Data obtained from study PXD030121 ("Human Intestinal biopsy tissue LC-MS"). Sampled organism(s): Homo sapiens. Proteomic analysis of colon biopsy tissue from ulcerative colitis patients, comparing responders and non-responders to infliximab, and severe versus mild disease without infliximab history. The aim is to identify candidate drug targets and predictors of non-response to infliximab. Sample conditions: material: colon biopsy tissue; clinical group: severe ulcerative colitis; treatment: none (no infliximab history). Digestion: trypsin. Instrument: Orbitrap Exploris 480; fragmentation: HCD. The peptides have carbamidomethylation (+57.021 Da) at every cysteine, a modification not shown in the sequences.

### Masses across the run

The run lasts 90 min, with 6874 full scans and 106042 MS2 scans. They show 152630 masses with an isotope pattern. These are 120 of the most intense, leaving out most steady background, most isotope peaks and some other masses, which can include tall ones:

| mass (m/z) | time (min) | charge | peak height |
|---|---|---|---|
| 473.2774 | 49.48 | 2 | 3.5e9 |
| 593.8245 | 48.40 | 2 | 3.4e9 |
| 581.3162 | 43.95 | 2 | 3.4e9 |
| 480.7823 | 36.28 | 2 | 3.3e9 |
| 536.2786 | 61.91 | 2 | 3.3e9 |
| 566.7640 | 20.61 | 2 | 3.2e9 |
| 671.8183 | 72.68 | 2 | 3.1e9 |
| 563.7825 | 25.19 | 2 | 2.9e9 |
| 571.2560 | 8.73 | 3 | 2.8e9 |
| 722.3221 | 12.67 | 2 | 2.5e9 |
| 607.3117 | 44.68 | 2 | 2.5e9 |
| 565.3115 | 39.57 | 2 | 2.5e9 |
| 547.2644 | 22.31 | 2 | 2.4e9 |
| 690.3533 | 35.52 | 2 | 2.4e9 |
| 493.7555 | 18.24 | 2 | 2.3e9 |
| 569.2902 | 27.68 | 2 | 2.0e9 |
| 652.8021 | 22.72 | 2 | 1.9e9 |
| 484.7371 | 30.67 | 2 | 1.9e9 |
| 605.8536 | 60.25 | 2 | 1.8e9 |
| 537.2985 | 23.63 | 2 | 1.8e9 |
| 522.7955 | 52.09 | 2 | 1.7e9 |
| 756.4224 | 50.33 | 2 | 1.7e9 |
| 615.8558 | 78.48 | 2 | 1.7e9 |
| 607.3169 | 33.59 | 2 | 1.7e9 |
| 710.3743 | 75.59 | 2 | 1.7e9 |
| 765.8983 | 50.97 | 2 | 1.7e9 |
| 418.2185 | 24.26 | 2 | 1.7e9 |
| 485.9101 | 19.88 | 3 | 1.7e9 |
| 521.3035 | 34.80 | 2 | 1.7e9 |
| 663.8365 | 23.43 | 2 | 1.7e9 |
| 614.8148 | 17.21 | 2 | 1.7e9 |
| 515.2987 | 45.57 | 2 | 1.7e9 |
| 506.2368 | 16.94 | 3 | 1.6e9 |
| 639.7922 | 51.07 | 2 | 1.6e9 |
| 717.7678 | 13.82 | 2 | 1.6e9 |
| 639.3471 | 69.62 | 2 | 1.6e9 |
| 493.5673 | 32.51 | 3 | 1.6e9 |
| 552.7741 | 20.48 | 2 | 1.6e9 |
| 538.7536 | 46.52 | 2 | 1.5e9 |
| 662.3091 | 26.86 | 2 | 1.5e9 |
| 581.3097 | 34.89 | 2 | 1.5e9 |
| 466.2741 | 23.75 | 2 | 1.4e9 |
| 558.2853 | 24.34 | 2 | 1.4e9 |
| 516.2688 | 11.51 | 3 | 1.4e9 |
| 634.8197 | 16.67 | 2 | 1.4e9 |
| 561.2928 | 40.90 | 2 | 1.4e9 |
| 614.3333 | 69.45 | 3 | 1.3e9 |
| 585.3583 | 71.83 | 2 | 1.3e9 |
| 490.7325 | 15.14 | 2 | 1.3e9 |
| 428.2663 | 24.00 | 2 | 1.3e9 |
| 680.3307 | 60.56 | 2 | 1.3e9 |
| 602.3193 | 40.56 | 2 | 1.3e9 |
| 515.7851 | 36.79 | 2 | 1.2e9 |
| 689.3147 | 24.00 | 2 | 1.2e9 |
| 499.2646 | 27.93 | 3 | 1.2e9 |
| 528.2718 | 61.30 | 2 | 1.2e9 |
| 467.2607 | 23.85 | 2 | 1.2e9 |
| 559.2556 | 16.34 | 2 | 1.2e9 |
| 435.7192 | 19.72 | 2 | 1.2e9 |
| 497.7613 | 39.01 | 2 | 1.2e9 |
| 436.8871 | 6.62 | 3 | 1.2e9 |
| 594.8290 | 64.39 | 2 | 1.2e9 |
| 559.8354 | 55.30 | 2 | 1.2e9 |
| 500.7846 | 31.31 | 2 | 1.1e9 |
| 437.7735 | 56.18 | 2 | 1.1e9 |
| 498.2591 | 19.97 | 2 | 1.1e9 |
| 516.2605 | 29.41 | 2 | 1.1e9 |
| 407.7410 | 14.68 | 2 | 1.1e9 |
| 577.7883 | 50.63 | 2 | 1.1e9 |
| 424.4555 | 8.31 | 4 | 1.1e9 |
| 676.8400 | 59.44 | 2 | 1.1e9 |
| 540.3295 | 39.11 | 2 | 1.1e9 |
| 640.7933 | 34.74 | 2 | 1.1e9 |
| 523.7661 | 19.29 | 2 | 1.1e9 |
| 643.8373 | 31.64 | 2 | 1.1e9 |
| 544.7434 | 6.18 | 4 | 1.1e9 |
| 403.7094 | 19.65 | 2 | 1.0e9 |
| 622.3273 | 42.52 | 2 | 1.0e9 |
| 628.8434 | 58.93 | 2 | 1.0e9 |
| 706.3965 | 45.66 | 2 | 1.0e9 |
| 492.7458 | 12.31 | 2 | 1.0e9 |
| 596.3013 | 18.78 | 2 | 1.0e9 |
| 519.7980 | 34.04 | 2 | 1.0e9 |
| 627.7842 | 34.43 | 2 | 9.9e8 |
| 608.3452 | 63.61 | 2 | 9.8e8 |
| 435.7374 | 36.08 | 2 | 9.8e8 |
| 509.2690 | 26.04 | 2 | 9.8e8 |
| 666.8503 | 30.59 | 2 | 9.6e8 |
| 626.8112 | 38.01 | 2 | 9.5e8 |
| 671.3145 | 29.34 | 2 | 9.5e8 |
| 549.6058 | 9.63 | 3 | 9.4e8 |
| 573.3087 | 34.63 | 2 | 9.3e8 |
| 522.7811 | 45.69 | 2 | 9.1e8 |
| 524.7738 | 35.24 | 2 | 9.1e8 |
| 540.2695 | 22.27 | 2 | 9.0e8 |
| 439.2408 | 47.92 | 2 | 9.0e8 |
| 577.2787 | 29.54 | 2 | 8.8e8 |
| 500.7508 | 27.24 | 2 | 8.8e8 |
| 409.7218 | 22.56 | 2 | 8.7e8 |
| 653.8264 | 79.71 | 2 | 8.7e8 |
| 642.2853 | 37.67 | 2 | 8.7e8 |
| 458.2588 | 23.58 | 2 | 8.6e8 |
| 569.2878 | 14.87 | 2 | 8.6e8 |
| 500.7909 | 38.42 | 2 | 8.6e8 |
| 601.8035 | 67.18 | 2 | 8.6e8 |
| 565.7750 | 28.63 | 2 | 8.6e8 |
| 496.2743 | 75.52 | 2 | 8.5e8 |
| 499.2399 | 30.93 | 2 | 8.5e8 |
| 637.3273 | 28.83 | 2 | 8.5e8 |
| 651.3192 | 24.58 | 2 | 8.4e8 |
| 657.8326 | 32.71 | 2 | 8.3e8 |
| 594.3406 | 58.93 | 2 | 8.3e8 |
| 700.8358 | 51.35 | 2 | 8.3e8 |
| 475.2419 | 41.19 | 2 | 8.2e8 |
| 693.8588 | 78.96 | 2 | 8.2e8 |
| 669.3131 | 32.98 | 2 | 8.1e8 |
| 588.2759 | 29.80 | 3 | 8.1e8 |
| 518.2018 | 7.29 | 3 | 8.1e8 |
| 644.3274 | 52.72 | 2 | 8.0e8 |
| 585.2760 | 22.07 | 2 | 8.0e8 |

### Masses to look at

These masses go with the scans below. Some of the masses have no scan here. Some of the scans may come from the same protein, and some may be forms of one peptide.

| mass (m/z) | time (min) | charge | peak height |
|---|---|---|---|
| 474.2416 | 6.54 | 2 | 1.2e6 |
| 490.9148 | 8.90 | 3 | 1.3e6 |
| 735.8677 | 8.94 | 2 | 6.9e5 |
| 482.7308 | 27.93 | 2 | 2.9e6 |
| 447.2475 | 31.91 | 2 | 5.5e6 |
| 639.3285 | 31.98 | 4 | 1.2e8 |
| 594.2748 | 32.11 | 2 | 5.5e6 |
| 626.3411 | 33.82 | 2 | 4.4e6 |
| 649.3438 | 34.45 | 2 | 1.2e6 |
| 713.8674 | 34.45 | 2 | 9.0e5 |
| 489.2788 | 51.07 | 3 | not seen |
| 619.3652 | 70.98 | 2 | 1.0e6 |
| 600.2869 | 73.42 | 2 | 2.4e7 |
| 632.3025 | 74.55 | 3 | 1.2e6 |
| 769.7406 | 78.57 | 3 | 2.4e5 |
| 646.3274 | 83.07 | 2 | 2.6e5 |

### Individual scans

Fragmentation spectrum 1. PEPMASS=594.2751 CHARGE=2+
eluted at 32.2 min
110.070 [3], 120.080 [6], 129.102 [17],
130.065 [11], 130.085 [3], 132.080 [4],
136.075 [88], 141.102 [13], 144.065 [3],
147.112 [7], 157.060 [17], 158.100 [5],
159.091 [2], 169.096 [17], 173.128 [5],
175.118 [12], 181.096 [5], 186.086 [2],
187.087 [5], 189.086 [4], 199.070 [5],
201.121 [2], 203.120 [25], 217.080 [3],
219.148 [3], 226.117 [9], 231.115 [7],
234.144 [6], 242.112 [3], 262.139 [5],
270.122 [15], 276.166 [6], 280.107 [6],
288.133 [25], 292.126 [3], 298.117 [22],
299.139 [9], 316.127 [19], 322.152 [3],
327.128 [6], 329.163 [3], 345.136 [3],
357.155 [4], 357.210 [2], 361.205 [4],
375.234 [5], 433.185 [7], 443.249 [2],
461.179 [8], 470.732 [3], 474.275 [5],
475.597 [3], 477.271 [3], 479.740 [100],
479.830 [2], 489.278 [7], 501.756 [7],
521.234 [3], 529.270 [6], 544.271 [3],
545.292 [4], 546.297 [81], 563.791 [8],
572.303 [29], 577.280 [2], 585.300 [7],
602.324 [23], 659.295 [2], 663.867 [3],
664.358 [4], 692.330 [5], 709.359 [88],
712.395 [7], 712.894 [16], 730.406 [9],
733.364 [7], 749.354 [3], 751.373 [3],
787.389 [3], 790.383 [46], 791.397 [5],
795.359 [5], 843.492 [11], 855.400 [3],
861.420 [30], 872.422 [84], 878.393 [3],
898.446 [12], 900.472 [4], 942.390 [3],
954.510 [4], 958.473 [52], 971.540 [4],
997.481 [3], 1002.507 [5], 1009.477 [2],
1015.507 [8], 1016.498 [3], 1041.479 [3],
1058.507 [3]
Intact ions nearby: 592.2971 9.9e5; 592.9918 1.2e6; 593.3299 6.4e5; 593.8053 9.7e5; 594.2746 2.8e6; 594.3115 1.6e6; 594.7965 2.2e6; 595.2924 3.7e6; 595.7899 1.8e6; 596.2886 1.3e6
Peak identities:
m/z 175.118: y1+ +R
m/z 276.166: y2+ +T
m/z 375.234: y3+ +V
m/z 489.278: y4+ +N
m/z 546.297: y5+ +G
m/z 709.359: y6+ +Y
m/z 872.422: y7+ +Y
m/z 1058.507: y8+ +W
m/z 316.127: b2+ +EW
m/z 529.270: y5-NH3+
m/z 692.330: y6-NH3+
m/z 855.400: y7-NH3+
m/z 1041.479: y8-NH3+
m/z 298.117: b2-H2O+
m/z 461.179: b3-H2O+
m/z 288.133: a2+
m/z 136.075: imm. Y
m/z 159.091: imm. W
Best hit: EWYYGNVTR
How sure: firm, 99%
Looks chimeric with: DTQLQQIVDK, 2+, precursor 594.31. Ions: y1+ 147.112, b2+ 217.080, y2+ 262.139, b3+ 345.136, y3+ 361.205, y6+ 730.406, y7+ 843.492

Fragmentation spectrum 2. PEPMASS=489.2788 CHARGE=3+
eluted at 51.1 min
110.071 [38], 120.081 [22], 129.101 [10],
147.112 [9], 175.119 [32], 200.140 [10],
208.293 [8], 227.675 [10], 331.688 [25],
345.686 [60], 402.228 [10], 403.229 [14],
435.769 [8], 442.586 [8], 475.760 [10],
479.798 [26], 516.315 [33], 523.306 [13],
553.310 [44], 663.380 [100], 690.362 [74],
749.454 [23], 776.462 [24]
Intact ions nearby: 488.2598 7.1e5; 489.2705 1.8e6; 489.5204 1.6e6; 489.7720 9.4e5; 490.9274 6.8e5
Peak identities:
m/z 175.119: y1+ +R
m/z 403.229: y3+ +LD
m/z 516.315: y4+ +L
m/z 663.380: y5+ +F
m/z 776.462: y6+ +I
m/z 553.310: b5+
m/z 690.362: b6+ +H
m/z 345.686: b6++
m/z 402.228: b7++ +I
m/z 475.760: b8++ +F
m/z 523.306: b9-H2O++
m/z 110.071: imm. H
m/z 120.081: imm. F
Best hit: RPEIGHIFLLDR
How sure: firm, 99%

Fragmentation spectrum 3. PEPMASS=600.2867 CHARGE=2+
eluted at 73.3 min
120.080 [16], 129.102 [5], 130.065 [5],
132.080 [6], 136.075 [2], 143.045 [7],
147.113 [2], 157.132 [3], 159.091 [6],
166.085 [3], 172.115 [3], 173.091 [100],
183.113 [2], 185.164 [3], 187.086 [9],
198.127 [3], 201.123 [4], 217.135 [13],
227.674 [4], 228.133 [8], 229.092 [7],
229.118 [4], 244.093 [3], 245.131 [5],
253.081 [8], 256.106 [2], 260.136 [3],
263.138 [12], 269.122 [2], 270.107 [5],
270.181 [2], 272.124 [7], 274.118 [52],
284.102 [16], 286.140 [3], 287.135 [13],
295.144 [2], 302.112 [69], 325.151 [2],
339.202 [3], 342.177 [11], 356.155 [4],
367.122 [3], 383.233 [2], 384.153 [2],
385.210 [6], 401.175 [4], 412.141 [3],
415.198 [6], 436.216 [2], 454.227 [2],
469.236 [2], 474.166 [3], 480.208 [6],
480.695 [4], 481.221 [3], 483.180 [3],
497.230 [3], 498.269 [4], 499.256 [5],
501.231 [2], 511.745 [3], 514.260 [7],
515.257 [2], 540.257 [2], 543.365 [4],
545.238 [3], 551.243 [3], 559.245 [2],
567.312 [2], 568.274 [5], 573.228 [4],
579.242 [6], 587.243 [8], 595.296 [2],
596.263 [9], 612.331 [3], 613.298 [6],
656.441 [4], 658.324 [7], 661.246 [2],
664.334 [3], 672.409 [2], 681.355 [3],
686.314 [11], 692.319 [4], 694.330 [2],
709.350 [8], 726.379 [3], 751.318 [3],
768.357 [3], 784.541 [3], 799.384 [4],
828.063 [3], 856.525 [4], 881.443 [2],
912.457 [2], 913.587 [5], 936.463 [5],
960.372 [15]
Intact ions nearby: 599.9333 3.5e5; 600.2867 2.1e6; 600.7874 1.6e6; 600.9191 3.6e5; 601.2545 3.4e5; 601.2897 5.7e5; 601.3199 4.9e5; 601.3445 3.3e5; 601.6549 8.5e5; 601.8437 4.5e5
Peak identities:
m/z 173.091: y2+ +PG
m/z 287.135: y3+ +N
m/z 401.175: y4+ +N
m/z 514.260: y5+ +L
m/z 302.112: b2+ +DW
m/z 415.198: b3+ +I
m/z 587.243: b5+ +DG
m/z 686.314: b6+ +V
m/z 799.384: b7+ +L
m/z 269.122: y3-H2O+
m/z 270.107: y3-NH3+
m/z 384.153: y4-NH3+
m/z 497.230: y5-NH3+
m/z 768.357: y8-NH3+
m/z 881.443: y9-NH3+
m/z 284.102: b2-H2O+
m/z 274.118: a2+
m/z 559.245: a5+
m/z 201.123: ID-CO internal
m/z 228.133: LN internal
m/z 229.092: NN internal
m/z 229.118: ID internal
m/z 270.181: GVL internal
m/z 272.124: DGV internal
m/z 286.140: IDG internal
m/z 342.177: LNN internal
m/z 385.210: IDGV internal
m/z 159.091: imm. W
Best hit: DWIDGVLNNPG
How sure: firm, 99%

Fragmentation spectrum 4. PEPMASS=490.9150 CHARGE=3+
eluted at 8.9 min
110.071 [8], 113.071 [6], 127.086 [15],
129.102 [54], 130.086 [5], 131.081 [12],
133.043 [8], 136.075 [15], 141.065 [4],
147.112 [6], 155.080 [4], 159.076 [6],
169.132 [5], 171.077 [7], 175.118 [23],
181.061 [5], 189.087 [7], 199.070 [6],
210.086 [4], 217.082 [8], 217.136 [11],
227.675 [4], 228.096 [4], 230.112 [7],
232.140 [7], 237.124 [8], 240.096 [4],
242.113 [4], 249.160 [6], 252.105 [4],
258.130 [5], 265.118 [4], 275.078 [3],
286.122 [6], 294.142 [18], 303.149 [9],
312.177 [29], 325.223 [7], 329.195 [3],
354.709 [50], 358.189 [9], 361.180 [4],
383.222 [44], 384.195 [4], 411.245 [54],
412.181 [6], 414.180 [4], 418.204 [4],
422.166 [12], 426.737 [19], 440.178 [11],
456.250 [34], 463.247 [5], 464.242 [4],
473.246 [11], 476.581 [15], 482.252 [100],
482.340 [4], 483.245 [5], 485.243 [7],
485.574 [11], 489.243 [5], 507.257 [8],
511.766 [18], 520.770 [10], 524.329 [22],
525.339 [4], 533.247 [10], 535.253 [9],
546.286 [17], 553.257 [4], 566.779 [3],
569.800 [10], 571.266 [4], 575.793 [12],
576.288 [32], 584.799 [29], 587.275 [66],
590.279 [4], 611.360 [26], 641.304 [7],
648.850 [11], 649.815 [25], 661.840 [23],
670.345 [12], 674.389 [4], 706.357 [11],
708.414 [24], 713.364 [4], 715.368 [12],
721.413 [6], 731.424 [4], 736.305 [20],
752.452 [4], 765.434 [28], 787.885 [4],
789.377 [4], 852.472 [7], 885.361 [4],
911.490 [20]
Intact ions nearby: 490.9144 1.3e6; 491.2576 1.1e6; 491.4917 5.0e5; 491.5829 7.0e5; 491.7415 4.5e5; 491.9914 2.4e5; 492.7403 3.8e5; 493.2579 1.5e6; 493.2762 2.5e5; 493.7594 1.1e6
Peak identities:
m/z 175.118: y1+ +R
m/z 232.140: y2+ +G
m/z 361.180: y3+ +E
m/z 587.275: y5+ +PE
m/z 294.142: y5++
m/z 715.368: y6+ +K
m/z 358.189: y6++
m/z 911.490: y8+ +PV
m/z 456.250: y8++
m/z 520.770: y9++ +E
m/z 584.799: y10++ +Q
m/z 670.345: y11++ +K[+43.0058]
m/z 303.149: b2+ +MK[+43.0058]
m/z 511.766: y9-H2O++
m/z 575.793: y10-H2O++
m/z 576.288: y10-NH3++
m/z 661.840: y11-NH3++
m/z 286.122: b2-NH3+
m/z 414.180: b3-NH3+
m/z 482.252: b8-H2O++
m/z 485.243: precursor-NH3+++
m/z 325.223: PVK internal
m/z 485.574: precursor-NH3+++ M+1
Best hit: MK[+43.0058]QEPVKPEEGR
How sure: good, 90%

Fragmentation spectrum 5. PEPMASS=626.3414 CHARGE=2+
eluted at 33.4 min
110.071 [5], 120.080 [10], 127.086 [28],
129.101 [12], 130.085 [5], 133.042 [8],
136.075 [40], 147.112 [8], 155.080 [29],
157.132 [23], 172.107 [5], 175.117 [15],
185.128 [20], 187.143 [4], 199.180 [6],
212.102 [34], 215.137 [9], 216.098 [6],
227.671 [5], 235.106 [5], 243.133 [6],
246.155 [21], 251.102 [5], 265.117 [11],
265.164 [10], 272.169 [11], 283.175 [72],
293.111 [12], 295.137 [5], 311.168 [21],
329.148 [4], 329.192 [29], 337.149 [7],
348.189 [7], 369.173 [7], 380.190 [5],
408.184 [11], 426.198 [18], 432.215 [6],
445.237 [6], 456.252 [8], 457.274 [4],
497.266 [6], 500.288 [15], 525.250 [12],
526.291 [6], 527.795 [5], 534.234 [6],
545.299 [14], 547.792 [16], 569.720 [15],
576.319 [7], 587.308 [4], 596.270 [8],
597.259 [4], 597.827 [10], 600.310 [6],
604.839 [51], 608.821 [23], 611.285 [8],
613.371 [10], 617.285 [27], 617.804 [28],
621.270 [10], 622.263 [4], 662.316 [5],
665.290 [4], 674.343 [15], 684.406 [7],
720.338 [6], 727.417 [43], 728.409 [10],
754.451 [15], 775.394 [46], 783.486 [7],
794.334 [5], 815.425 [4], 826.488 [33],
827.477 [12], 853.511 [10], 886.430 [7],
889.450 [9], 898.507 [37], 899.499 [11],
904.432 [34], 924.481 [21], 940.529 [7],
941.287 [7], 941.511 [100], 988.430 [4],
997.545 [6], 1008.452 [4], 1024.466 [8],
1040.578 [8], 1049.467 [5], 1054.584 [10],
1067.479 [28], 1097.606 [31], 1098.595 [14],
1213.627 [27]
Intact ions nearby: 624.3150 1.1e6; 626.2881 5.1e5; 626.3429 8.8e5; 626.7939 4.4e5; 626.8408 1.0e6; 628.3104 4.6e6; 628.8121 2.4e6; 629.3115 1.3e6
Peak identities:
m/z 175.117: y1+ +R
m/z 272.169: y2+ +P
m/z 329.192: y3+ +G
m/z 500.288: y4+ +K[+43.0058]
m/z 613.371: y5+ +L
m/z 727.417: y6+ +N
m/z 826.488: y7+ +V
m/z 941.511: y8+ +D
m/z 1040.578: y9+ +V
m/z 1097.606: y10+ +G
m/z 597.827: y11++ +P
m/z 155.080: b2+ +GP
m/z 212.102: b3+ +G
m/z 311.168: b4+ +V
m/z 426.198: b5+ +D
m/z 924.481: y8-NH3+
m/z 408.184: b5-H2O+
m/z 127.086: a2+
m/z 283.175: a4+
m/z 369.173: PGVD internal
m/z 456.252: NLK[+43.0058]G internal
Best hit: GPGVDVNLK[+43.0058]GPR
How sure: good, 90%

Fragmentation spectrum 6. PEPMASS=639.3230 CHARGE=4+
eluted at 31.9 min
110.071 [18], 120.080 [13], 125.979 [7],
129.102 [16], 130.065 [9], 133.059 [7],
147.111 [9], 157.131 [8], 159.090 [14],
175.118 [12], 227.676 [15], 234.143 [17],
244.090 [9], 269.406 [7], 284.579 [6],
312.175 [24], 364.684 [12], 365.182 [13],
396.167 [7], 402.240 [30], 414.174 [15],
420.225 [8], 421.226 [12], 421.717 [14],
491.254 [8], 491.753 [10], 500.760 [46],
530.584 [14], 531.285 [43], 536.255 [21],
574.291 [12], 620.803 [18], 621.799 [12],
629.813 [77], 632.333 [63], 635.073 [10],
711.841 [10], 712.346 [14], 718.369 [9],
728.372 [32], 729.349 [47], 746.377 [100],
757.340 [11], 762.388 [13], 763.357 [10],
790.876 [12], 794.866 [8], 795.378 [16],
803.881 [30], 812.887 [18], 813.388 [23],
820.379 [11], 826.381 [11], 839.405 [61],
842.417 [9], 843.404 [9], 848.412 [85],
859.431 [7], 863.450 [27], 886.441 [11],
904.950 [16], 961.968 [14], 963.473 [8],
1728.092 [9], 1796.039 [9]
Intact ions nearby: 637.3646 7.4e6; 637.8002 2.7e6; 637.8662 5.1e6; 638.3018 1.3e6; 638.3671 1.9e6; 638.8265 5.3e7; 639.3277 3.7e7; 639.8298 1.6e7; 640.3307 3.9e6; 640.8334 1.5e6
Peak identities:
m/z 175.118: y1+ +R
m/z 402.240: y3+ +NI
m/z 531.285: y4+ +E
m/z 632.333: y5+ +T
m/z 746.377: y6+ +N
m/z 728.372: y18+++
m/z 244.090: b2+ +DQ
m/z 711.841: b11++
m/z 812.887: b13++ +TT
m/z 848.412: b14++ +A
m/z 904.950: b15++ +I
m/z 961.968: b16++ +N
m/z 729.349: y6-NH3+
m/z 364.684: y6-H2O++
m/z 365.182: y6-NH3++
m/z 842.417: y7-NH3+
m/z 421.226: y7-H2O++
m/z 421.717: y7-NH3++
m/z 803.881: b13-H2O++
m/z 839.405: b14-H2O++
m/z 635.073: precursor-NH3++++
m/z 110.071: imm. H
m/z 120.080: imm. F
m/z 712.346: b11++ M+1
m/z 813.388: b13++ M+1
Best hit: DQQQKPLYHHFTTAINTENIR
How sure: firm, 99%

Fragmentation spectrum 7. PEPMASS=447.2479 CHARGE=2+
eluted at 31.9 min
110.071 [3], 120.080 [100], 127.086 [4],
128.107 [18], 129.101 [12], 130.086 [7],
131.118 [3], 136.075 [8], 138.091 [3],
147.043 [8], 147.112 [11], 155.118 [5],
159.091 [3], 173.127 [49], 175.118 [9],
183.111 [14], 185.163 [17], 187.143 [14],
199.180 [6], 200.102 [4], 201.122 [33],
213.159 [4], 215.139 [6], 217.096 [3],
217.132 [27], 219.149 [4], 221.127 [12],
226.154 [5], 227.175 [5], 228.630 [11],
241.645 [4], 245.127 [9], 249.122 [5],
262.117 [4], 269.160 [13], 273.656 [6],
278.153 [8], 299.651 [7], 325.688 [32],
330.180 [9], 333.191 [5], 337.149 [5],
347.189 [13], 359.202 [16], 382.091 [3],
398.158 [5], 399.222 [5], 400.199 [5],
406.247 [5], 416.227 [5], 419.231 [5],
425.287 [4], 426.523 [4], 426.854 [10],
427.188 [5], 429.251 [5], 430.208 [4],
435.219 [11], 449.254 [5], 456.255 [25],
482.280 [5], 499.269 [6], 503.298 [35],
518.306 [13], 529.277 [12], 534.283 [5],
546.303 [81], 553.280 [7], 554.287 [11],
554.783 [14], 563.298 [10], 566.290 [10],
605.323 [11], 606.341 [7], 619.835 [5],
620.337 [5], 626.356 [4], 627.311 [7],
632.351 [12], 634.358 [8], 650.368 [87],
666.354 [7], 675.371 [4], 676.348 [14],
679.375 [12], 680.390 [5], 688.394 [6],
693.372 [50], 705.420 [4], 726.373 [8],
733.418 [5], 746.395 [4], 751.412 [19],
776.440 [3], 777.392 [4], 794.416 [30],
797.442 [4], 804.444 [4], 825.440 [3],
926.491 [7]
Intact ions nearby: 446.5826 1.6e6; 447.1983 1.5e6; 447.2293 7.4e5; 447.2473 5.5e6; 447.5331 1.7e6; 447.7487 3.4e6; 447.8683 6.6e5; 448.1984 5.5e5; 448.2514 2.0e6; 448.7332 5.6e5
Peak identities:
m/z 147.112: y1+ +K
m/z 278.153: y2+ +M
m/z 449.254: y3+ +K[+43.0058]
m/z 546.303: y4+ +P
m/z 273.656: y4++
m/z 693.372: y5+ +F
m/z 347.189: y5++
m/z 794.416: y6+ +T
m/z 201.122: b2+ +VT
m/z 129.101: y1-H2O+
m/z 130.086: y1-NH3+
m/z 529.277: y4-NH3+
m/z 676.348: y5-NH3+
m/z 777.392: y6-NH3+
m/z 183.111: b2-H2O+
m/z 330.180: b3-H2O+
m/z 173.127: a2+
m/z 400.199: PK[+43.0058]M internal
m/z 416.227: FPK[+43.0058] internal
m/z 120.080: imm. F
Best hit: VTFPK[+43.0058]MK
How sure: good, 90%

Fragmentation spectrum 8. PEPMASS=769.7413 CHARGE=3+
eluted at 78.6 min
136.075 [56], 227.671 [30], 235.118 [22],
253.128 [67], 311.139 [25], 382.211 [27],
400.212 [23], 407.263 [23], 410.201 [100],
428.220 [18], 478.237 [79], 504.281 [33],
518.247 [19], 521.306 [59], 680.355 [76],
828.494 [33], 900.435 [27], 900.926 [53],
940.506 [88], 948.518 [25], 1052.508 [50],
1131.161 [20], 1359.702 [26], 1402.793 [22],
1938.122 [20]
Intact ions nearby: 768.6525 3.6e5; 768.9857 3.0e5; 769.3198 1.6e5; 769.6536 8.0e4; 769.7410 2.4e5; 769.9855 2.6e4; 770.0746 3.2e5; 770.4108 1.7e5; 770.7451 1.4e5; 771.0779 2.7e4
Peak identities:
m/z 253.128: y2+ +PH
m/z 478.237: y5+ +PGA
m/z 1052.508: y10+
m/z 1359.702: y13+ +PPL
m/z 680.355: y13++
m/z 940.506: y18++
m/z 428.220: b5+
m/z 948.518: b10+
m/z 235.118: y2-H2O+
m/z 518.247: y10-NH3++
m/z 311.139: b4-H2O+
m/z 410.201: b5-H2O+
m/z 407.263: VPPL internal
m/z 521.306: PPLVN internal
Best hit: SGPSVPPLVNPPLPTTFQPGAPH
How sure: tentative, 60%

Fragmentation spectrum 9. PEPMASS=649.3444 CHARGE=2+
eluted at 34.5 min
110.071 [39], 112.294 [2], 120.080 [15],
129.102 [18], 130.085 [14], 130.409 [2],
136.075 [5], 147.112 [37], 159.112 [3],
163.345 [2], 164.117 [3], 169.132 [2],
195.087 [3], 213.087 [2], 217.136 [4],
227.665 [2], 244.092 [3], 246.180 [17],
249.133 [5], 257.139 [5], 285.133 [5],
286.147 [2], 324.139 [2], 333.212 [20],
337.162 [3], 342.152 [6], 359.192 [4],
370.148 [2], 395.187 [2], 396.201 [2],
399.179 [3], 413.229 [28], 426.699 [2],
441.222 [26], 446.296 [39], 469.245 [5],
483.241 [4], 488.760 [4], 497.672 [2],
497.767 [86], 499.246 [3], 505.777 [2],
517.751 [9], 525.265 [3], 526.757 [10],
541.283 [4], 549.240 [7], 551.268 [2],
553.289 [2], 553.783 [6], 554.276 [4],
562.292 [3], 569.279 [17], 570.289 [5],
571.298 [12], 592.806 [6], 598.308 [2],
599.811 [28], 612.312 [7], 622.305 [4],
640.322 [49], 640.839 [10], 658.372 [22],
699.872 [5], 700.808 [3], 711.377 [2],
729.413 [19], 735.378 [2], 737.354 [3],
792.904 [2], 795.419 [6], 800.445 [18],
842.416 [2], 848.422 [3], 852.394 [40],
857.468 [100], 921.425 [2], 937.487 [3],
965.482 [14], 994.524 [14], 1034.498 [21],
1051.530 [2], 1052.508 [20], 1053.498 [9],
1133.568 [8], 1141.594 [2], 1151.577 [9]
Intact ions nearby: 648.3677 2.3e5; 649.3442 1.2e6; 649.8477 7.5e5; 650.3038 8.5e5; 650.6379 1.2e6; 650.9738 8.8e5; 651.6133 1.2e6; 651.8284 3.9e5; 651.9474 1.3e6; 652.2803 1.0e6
Peak identities:
m/z 147.112: y1+ +K
m/z 246.180: y2+ +V
m/z 333.212: y3+ +S
m/z 446.296: y4+ +I
m/z 658.372: y6+ +PD
m/z 729.413: y7+ +A
m/z 800.445: y8+ +A
m/z 857.468: y9+ +G
m/z 994.524: y10+ +H
m/z 497.767: y10++
m/z 1141.594: y11+ +F
m/z 571.298: y11++
m/z 599.811: y12++ +G
m/z 441.222: b4+
m/z 569.279: b6+ +GA
m/z 640.322: b7+ +A
m/z 852.394: b9+ +PD
m/z 426.699: b9++
m/z 965.482: b10+ +I
m/z 483.241: b10++
m/z 1052.508: b11+ +S
m/z 526.757: b11++
m/z 1151.577: b12+ +V
m/z 130.085: y1-NH3+
m/z 488.760: y10-H2O++
m/z 562.292: y11-H2O++
m/z 551.268: b6-H2O+
m/z 622.305: b7-H2O+
m/z 1034.498: b11-H2O+
m/z 517.751: b11-H2O++
m/z 1133.568: b12-H2O+
m/z 129.102: a2+
m/z 413.229: a4+
m/z 541.283: a6+
m/z 937.487: a10+
m/z 195.087: HG internal
m/z 213.087: PD internal
m/z 257.139: FH-CO internal
m/z 285.133: FH internal
m/z 337.162: HGAA internal
m/z 342.152: GFH internal
m/z 110.071: imm. H
m/z 120.080: imm. F
Best hit: VGFHGAAPDISVK
How sure: firm, 99%

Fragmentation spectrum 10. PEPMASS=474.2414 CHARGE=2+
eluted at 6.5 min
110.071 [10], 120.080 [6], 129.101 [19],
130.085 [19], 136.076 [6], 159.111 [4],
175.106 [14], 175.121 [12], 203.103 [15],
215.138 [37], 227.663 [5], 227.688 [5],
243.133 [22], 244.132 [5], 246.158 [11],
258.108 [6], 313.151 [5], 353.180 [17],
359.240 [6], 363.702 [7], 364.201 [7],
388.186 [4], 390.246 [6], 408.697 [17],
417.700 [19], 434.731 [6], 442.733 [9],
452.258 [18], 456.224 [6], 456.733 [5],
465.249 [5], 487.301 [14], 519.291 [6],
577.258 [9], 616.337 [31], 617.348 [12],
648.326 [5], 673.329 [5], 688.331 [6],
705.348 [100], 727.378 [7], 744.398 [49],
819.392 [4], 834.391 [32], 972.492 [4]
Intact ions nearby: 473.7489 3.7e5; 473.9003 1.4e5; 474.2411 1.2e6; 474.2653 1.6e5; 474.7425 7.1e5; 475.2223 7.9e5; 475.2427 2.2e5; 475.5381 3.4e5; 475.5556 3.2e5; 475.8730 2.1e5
Peak identities: nothing assigned
Best hit: not identified

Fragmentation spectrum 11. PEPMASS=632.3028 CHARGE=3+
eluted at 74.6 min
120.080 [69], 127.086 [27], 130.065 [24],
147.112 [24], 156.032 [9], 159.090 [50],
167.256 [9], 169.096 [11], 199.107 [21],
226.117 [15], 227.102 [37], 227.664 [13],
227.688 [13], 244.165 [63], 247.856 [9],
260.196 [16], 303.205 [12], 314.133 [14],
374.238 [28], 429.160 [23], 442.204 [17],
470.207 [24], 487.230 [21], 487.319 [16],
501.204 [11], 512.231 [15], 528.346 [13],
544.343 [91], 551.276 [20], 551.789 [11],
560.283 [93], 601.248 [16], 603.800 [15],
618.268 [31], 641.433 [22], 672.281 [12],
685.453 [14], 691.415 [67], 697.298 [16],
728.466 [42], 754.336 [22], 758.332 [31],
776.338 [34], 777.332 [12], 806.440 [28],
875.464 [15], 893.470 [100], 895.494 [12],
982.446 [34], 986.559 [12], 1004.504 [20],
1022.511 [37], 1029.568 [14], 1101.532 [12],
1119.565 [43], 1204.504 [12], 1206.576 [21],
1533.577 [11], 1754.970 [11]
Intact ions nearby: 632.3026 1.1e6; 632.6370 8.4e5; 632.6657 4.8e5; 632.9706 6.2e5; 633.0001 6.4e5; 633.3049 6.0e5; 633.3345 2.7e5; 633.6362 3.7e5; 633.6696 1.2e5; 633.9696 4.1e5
Peak identities:
m/z 147.112: y1+ +K
m/z 260.196: y2+ +L
m/z 374.238: y3+ +N
m/z 487.319: y4+ +I
m/z 244.165: y4++
m/z 544.343: y5+ +G
m/z 691.415: y6+ +F
m/z 806.440: y7+ +D
m/z 893.470: y8+ +S
m/z 1022.511: y9+ +E
m/z 1119.565: y10+ +P
m/z 560.283: y10++
m/z 603.800: y11++ +S
m/z 226.117: b3+ +GPA
m/z 487.230: b5+ +FN
m/z 618.268: b6+ +M
m/z 776.338: b8+ +AS
m/z 875.464: y8-H2O+
m/z 1004.504: y9-H2O+
m/z 551.276: y10-H2O++
m/z 601.248: b6-NH3+
m/z 672.281: b7-NH3+
m/z 758.332: b8-H2O+
m/z 127.086: a2+
m/z 169.096: PA internal
m/z 199.107: PE-CO internal
m/z 227.102: PE internal
m/z 314.133: SPE internal
m/z 429.160: PESD internal
m/z 120.080: imm. F
Best hit: GPAFNMASPESDFGINLK
How sure: firm, 99%

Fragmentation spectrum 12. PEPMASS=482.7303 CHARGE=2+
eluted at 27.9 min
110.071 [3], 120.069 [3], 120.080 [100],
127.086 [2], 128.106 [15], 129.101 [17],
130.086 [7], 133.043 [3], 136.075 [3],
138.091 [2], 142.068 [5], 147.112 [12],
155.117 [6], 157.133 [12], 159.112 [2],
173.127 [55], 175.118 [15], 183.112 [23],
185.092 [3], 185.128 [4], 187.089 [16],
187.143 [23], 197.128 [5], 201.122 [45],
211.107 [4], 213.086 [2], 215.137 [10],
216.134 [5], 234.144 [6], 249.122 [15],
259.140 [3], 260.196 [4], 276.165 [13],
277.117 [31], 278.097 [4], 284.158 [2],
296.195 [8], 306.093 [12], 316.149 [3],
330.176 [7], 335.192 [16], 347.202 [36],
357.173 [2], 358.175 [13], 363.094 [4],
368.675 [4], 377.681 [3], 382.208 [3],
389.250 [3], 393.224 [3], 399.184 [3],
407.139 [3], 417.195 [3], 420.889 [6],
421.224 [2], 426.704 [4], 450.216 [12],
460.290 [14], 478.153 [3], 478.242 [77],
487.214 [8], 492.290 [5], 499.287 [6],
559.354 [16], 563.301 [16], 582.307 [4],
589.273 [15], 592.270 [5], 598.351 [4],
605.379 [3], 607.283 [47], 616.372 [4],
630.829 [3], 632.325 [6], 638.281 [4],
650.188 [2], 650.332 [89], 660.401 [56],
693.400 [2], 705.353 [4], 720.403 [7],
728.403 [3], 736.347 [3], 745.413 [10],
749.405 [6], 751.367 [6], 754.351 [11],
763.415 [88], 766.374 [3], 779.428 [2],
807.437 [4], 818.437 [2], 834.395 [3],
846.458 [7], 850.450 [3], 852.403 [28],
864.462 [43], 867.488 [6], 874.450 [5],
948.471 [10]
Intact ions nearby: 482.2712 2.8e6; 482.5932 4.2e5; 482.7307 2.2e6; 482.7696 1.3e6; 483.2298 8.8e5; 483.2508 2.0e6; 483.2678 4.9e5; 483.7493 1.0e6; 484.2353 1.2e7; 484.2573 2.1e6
Peak identities:
m/z 175.118: y1+ +R
m/z 276.165: y2+ +T
m/z 347.202: y3+ +A
m/z 478.242: y4+ +M
m/z 607.283: y5+ +E
m/z 754.351: y6+ +F
m/z 377.681: y6++
m/z 211.107: b2+ +[-18.0106]-EV
m/z 358.175: b3+ +F
m/z 487.214: b4+ +E
m/z 259.140: y2-NH3+
m/z 589.273: y5-H2O+
m/z 736.347: y6-H2O+
m/z 368.675: y6-H2O++
m/z 183.112: a2+
m/z 330.176: a3+
m/z 120.080: imm. F
Best hit: [-18.0106]-EVFEMATR
How sure: fair, 75%

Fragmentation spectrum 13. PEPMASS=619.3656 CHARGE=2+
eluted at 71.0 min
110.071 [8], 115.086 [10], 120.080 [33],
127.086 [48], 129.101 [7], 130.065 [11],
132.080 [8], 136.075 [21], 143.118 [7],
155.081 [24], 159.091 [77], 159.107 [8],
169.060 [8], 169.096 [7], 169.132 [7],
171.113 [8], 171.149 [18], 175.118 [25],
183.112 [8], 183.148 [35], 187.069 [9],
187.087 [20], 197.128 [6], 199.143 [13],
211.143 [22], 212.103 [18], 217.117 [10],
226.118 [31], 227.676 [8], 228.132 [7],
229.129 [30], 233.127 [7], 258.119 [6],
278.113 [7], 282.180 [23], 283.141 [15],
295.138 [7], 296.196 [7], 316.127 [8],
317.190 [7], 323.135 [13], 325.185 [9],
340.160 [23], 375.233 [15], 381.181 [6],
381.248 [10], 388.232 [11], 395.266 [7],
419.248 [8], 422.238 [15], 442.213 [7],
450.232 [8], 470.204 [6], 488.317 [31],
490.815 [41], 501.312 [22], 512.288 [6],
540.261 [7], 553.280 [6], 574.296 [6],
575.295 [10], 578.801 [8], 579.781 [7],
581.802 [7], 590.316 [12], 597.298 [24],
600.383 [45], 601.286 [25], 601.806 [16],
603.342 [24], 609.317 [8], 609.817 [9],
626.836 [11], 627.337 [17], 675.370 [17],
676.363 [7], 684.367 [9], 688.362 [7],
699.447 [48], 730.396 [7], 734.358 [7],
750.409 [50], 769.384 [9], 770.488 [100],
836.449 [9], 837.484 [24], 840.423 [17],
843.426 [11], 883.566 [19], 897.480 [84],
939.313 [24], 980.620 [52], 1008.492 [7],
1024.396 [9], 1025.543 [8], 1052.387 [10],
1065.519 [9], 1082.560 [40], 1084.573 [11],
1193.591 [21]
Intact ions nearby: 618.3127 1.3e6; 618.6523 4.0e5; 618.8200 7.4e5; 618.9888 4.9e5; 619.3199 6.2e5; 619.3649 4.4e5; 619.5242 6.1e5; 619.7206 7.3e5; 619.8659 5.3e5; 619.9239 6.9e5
Peak identities: nothing assigned
Best hit: no confident match

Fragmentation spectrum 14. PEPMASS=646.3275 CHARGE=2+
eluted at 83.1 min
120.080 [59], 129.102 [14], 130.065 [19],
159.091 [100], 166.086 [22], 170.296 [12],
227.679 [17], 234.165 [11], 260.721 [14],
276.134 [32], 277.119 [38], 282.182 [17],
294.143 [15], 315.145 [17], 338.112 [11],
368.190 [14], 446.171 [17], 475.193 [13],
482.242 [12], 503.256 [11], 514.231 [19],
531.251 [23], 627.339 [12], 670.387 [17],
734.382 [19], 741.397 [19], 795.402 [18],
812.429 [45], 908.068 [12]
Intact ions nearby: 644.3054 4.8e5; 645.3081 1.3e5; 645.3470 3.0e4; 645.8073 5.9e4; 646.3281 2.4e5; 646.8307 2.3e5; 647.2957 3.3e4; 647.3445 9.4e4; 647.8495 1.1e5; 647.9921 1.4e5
Peak identities:
m/z 166.086: y1+ +F
m/z 294.143: y2+ +Q
m/z 368.190: b4+
m/z 531.251: b5+ +Y
m/z 741.397: b7+ +PL
m/z 812.429: b8+ +A
m/z 276.134: y2-H2O+
m/z 277.119: y2-NH3+
m/z 514.231: b5-NH3+
m/z 795.402: b8-NH3+
m/z 503.256: a5+
m/z 282.182: PLA internal
m/z 315.145: WQ internal
m/z 120.080: imm. F
m/z 159.091: imm. W
Best hit: NPVGYPLAWQF
How sure: firm, 99%

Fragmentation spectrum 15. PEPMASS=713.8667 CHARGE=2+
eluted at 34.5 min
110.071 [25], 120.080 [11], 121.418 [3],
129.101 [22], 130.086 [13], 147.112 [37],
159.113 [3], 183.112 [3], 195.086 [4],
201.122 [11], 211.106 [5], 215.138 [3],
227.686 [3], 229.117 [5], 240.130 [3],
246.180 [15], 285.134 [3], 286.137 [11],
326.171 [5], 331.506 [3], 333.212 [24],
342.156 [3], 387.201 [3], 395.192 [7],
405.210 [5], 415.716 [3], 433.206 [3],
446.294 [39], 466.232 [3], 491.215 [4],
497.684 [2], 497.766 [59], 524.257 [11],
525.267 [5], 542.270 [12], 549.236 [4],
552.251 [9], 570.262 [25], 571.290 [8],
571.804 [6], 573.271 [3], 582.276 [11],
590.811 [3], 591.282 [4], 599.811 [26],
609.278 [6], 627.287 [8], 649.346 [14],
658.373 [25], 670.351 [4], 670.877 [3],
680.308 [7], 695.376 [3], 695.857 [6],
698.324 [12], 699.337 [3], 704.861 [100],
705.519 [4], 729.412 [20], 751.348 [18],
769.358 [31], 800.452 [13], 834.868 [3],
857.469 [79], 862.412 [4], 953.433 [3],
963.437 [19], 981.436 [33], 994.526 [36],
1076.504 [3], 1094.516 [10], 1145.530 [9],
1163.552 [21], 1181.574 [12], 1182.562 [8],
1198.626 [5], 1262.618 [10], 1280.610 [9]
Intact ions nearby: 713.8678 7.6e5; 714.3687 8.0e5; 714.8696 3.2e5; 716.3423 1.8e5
Compared with scan 9, this peptide measures about 129.04 Da heavier. The two peak together, so the shorter may have broken off the longer in the ion source. Shared peaks include that scan's y4+, y6+, y7+, y8+, y9+, y10+, y10++ and y12++. Moved by the same mass, divided by the ion's charge: that scan's b4+ to 570.262 (b5+ here), b6+ to 698.324 (b7+ here), b7+ to 769.358 (b8+ here), b9+ to 981.436 (b10+ here), b9++ to 491.215 (b10++ here).
Peak identities:
m/z 147.112: y1+ +K
m/z 246.180: y2+ +V
m/z 333.212: y3+ +S
m/z 446.294: y4+ +I
m/z 658.373: y6+ +PD
m/z 729.412: y7+ +A
m/z 800.452: y8+ +A
m/z 857.469: y9+ +G
m/z 994.526: y10+ +H
m/z 497.766: y10++
m/z 1198.626: y12+ +GF
m/z 599.811: y12++
m/z 649.346: y13++ +V
m/z 229.117: b2+ +EV
m/z 286.137: b3+ +G
m/z 433.206: b4+ +F
m/z 570.262: b5+ +H
m/z 627.287: b6+ +G
m/z 698.324: b7+ +A
m/z 769.358: b8+ +A
m/z 981.436: b10+ +PD
m/z 491.215: b10++
m/z 1094.516: b11+ +I
m/z 591.282: b12++ +S
m/z 1280.610: b13+ +V
m/z 129.101: y1-H2O+
m/z 130.086: y1-NH3+
m/z 590.811: y12-H2O++
m/z 211.106: b2-H2O+
m/z 552.251: b5-H2O+
m/z 609.278: b6-H2O+
m/z 680.308: b7-H2O+
m/z 751.348: b8-H2O+
m/z 963.437: b10-H2O+
m/z 1076.504: b11-H2O+
m/z 1163.552: b12-H2O+
m/z 582.276: b12-H2O++
m/z 1262.618: b13-H2O+
m/z 201.122: a2+
m/z 405.210: a4+
m/z 542.270: a5+
m/z 704.861: precursor-H2O++
m/z 195.086: HG internal
m/z 285.134: FH internal
m/z 326.171: PDI internal
m/z 342.156: GFH internal
m/z 110.071: imm. H
m/z 120.080: imm. F
Best hit: EVGFHGAAPDISVK
How sure: firm, 99%

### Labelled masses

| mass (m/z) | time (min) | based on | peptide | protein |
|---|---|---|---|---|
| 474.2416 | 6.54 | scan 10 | unknown | - |
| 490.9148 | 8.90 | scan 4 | MK[+43.0058]QEPVKPEEGR | RHOA |
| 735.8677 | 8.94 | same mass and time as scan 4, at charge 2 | MK[+43.0058]QEPVKPEEGR | RHOA |
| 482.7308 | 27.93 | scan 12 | [-18.0106]-EVFEMATR (uncertain) | RHOA (or a close relative), if the peptide is right |
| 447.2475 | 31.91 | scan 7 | VTFPK[+43.0058]MK | AHNAK |
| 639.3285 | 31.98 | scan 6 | DQQQKPLYHHFTTAINTENIR | GNA13 |
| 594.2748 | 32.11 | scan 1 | EWYYGNVTR | NCK2 |
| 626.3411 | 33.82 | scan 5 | GPGVDVNLK[+43.0058]GPR | AHNAK |
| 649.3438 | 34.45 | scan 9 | VGFHGAAPDISVK | AHNAK |
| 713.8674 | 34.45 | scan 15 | EVGFHGAAPDISVK | AHNAK |
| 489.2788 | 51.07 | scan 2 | RPEIGHIFLLDR | VPS33B |
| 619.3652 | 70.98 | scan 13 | unknown | - |
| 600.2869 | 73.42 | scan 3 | DWIDGVLNNPG | AZU1 |
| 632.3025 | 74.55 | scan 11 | GPAFNMASPESDFGINLK | AHNAK |
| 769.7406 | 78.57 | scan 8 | SGPSVPPLVNPPLPTTFQPGAPH (uncertain) | SEC24A, if the peptide is right |
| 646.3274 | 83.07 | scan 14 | NPVGYPLAWQF | ERAP1 |

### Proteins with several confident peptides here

- Scans 5, 7, 9, 11 and 15: 5 peptides of Neuroblast differentiation-associated protein AHNAK (AHNAK, Q09666). These scans cover residues 5435-5446, 5531-5562 and 5656-5662 of its 5890 residues.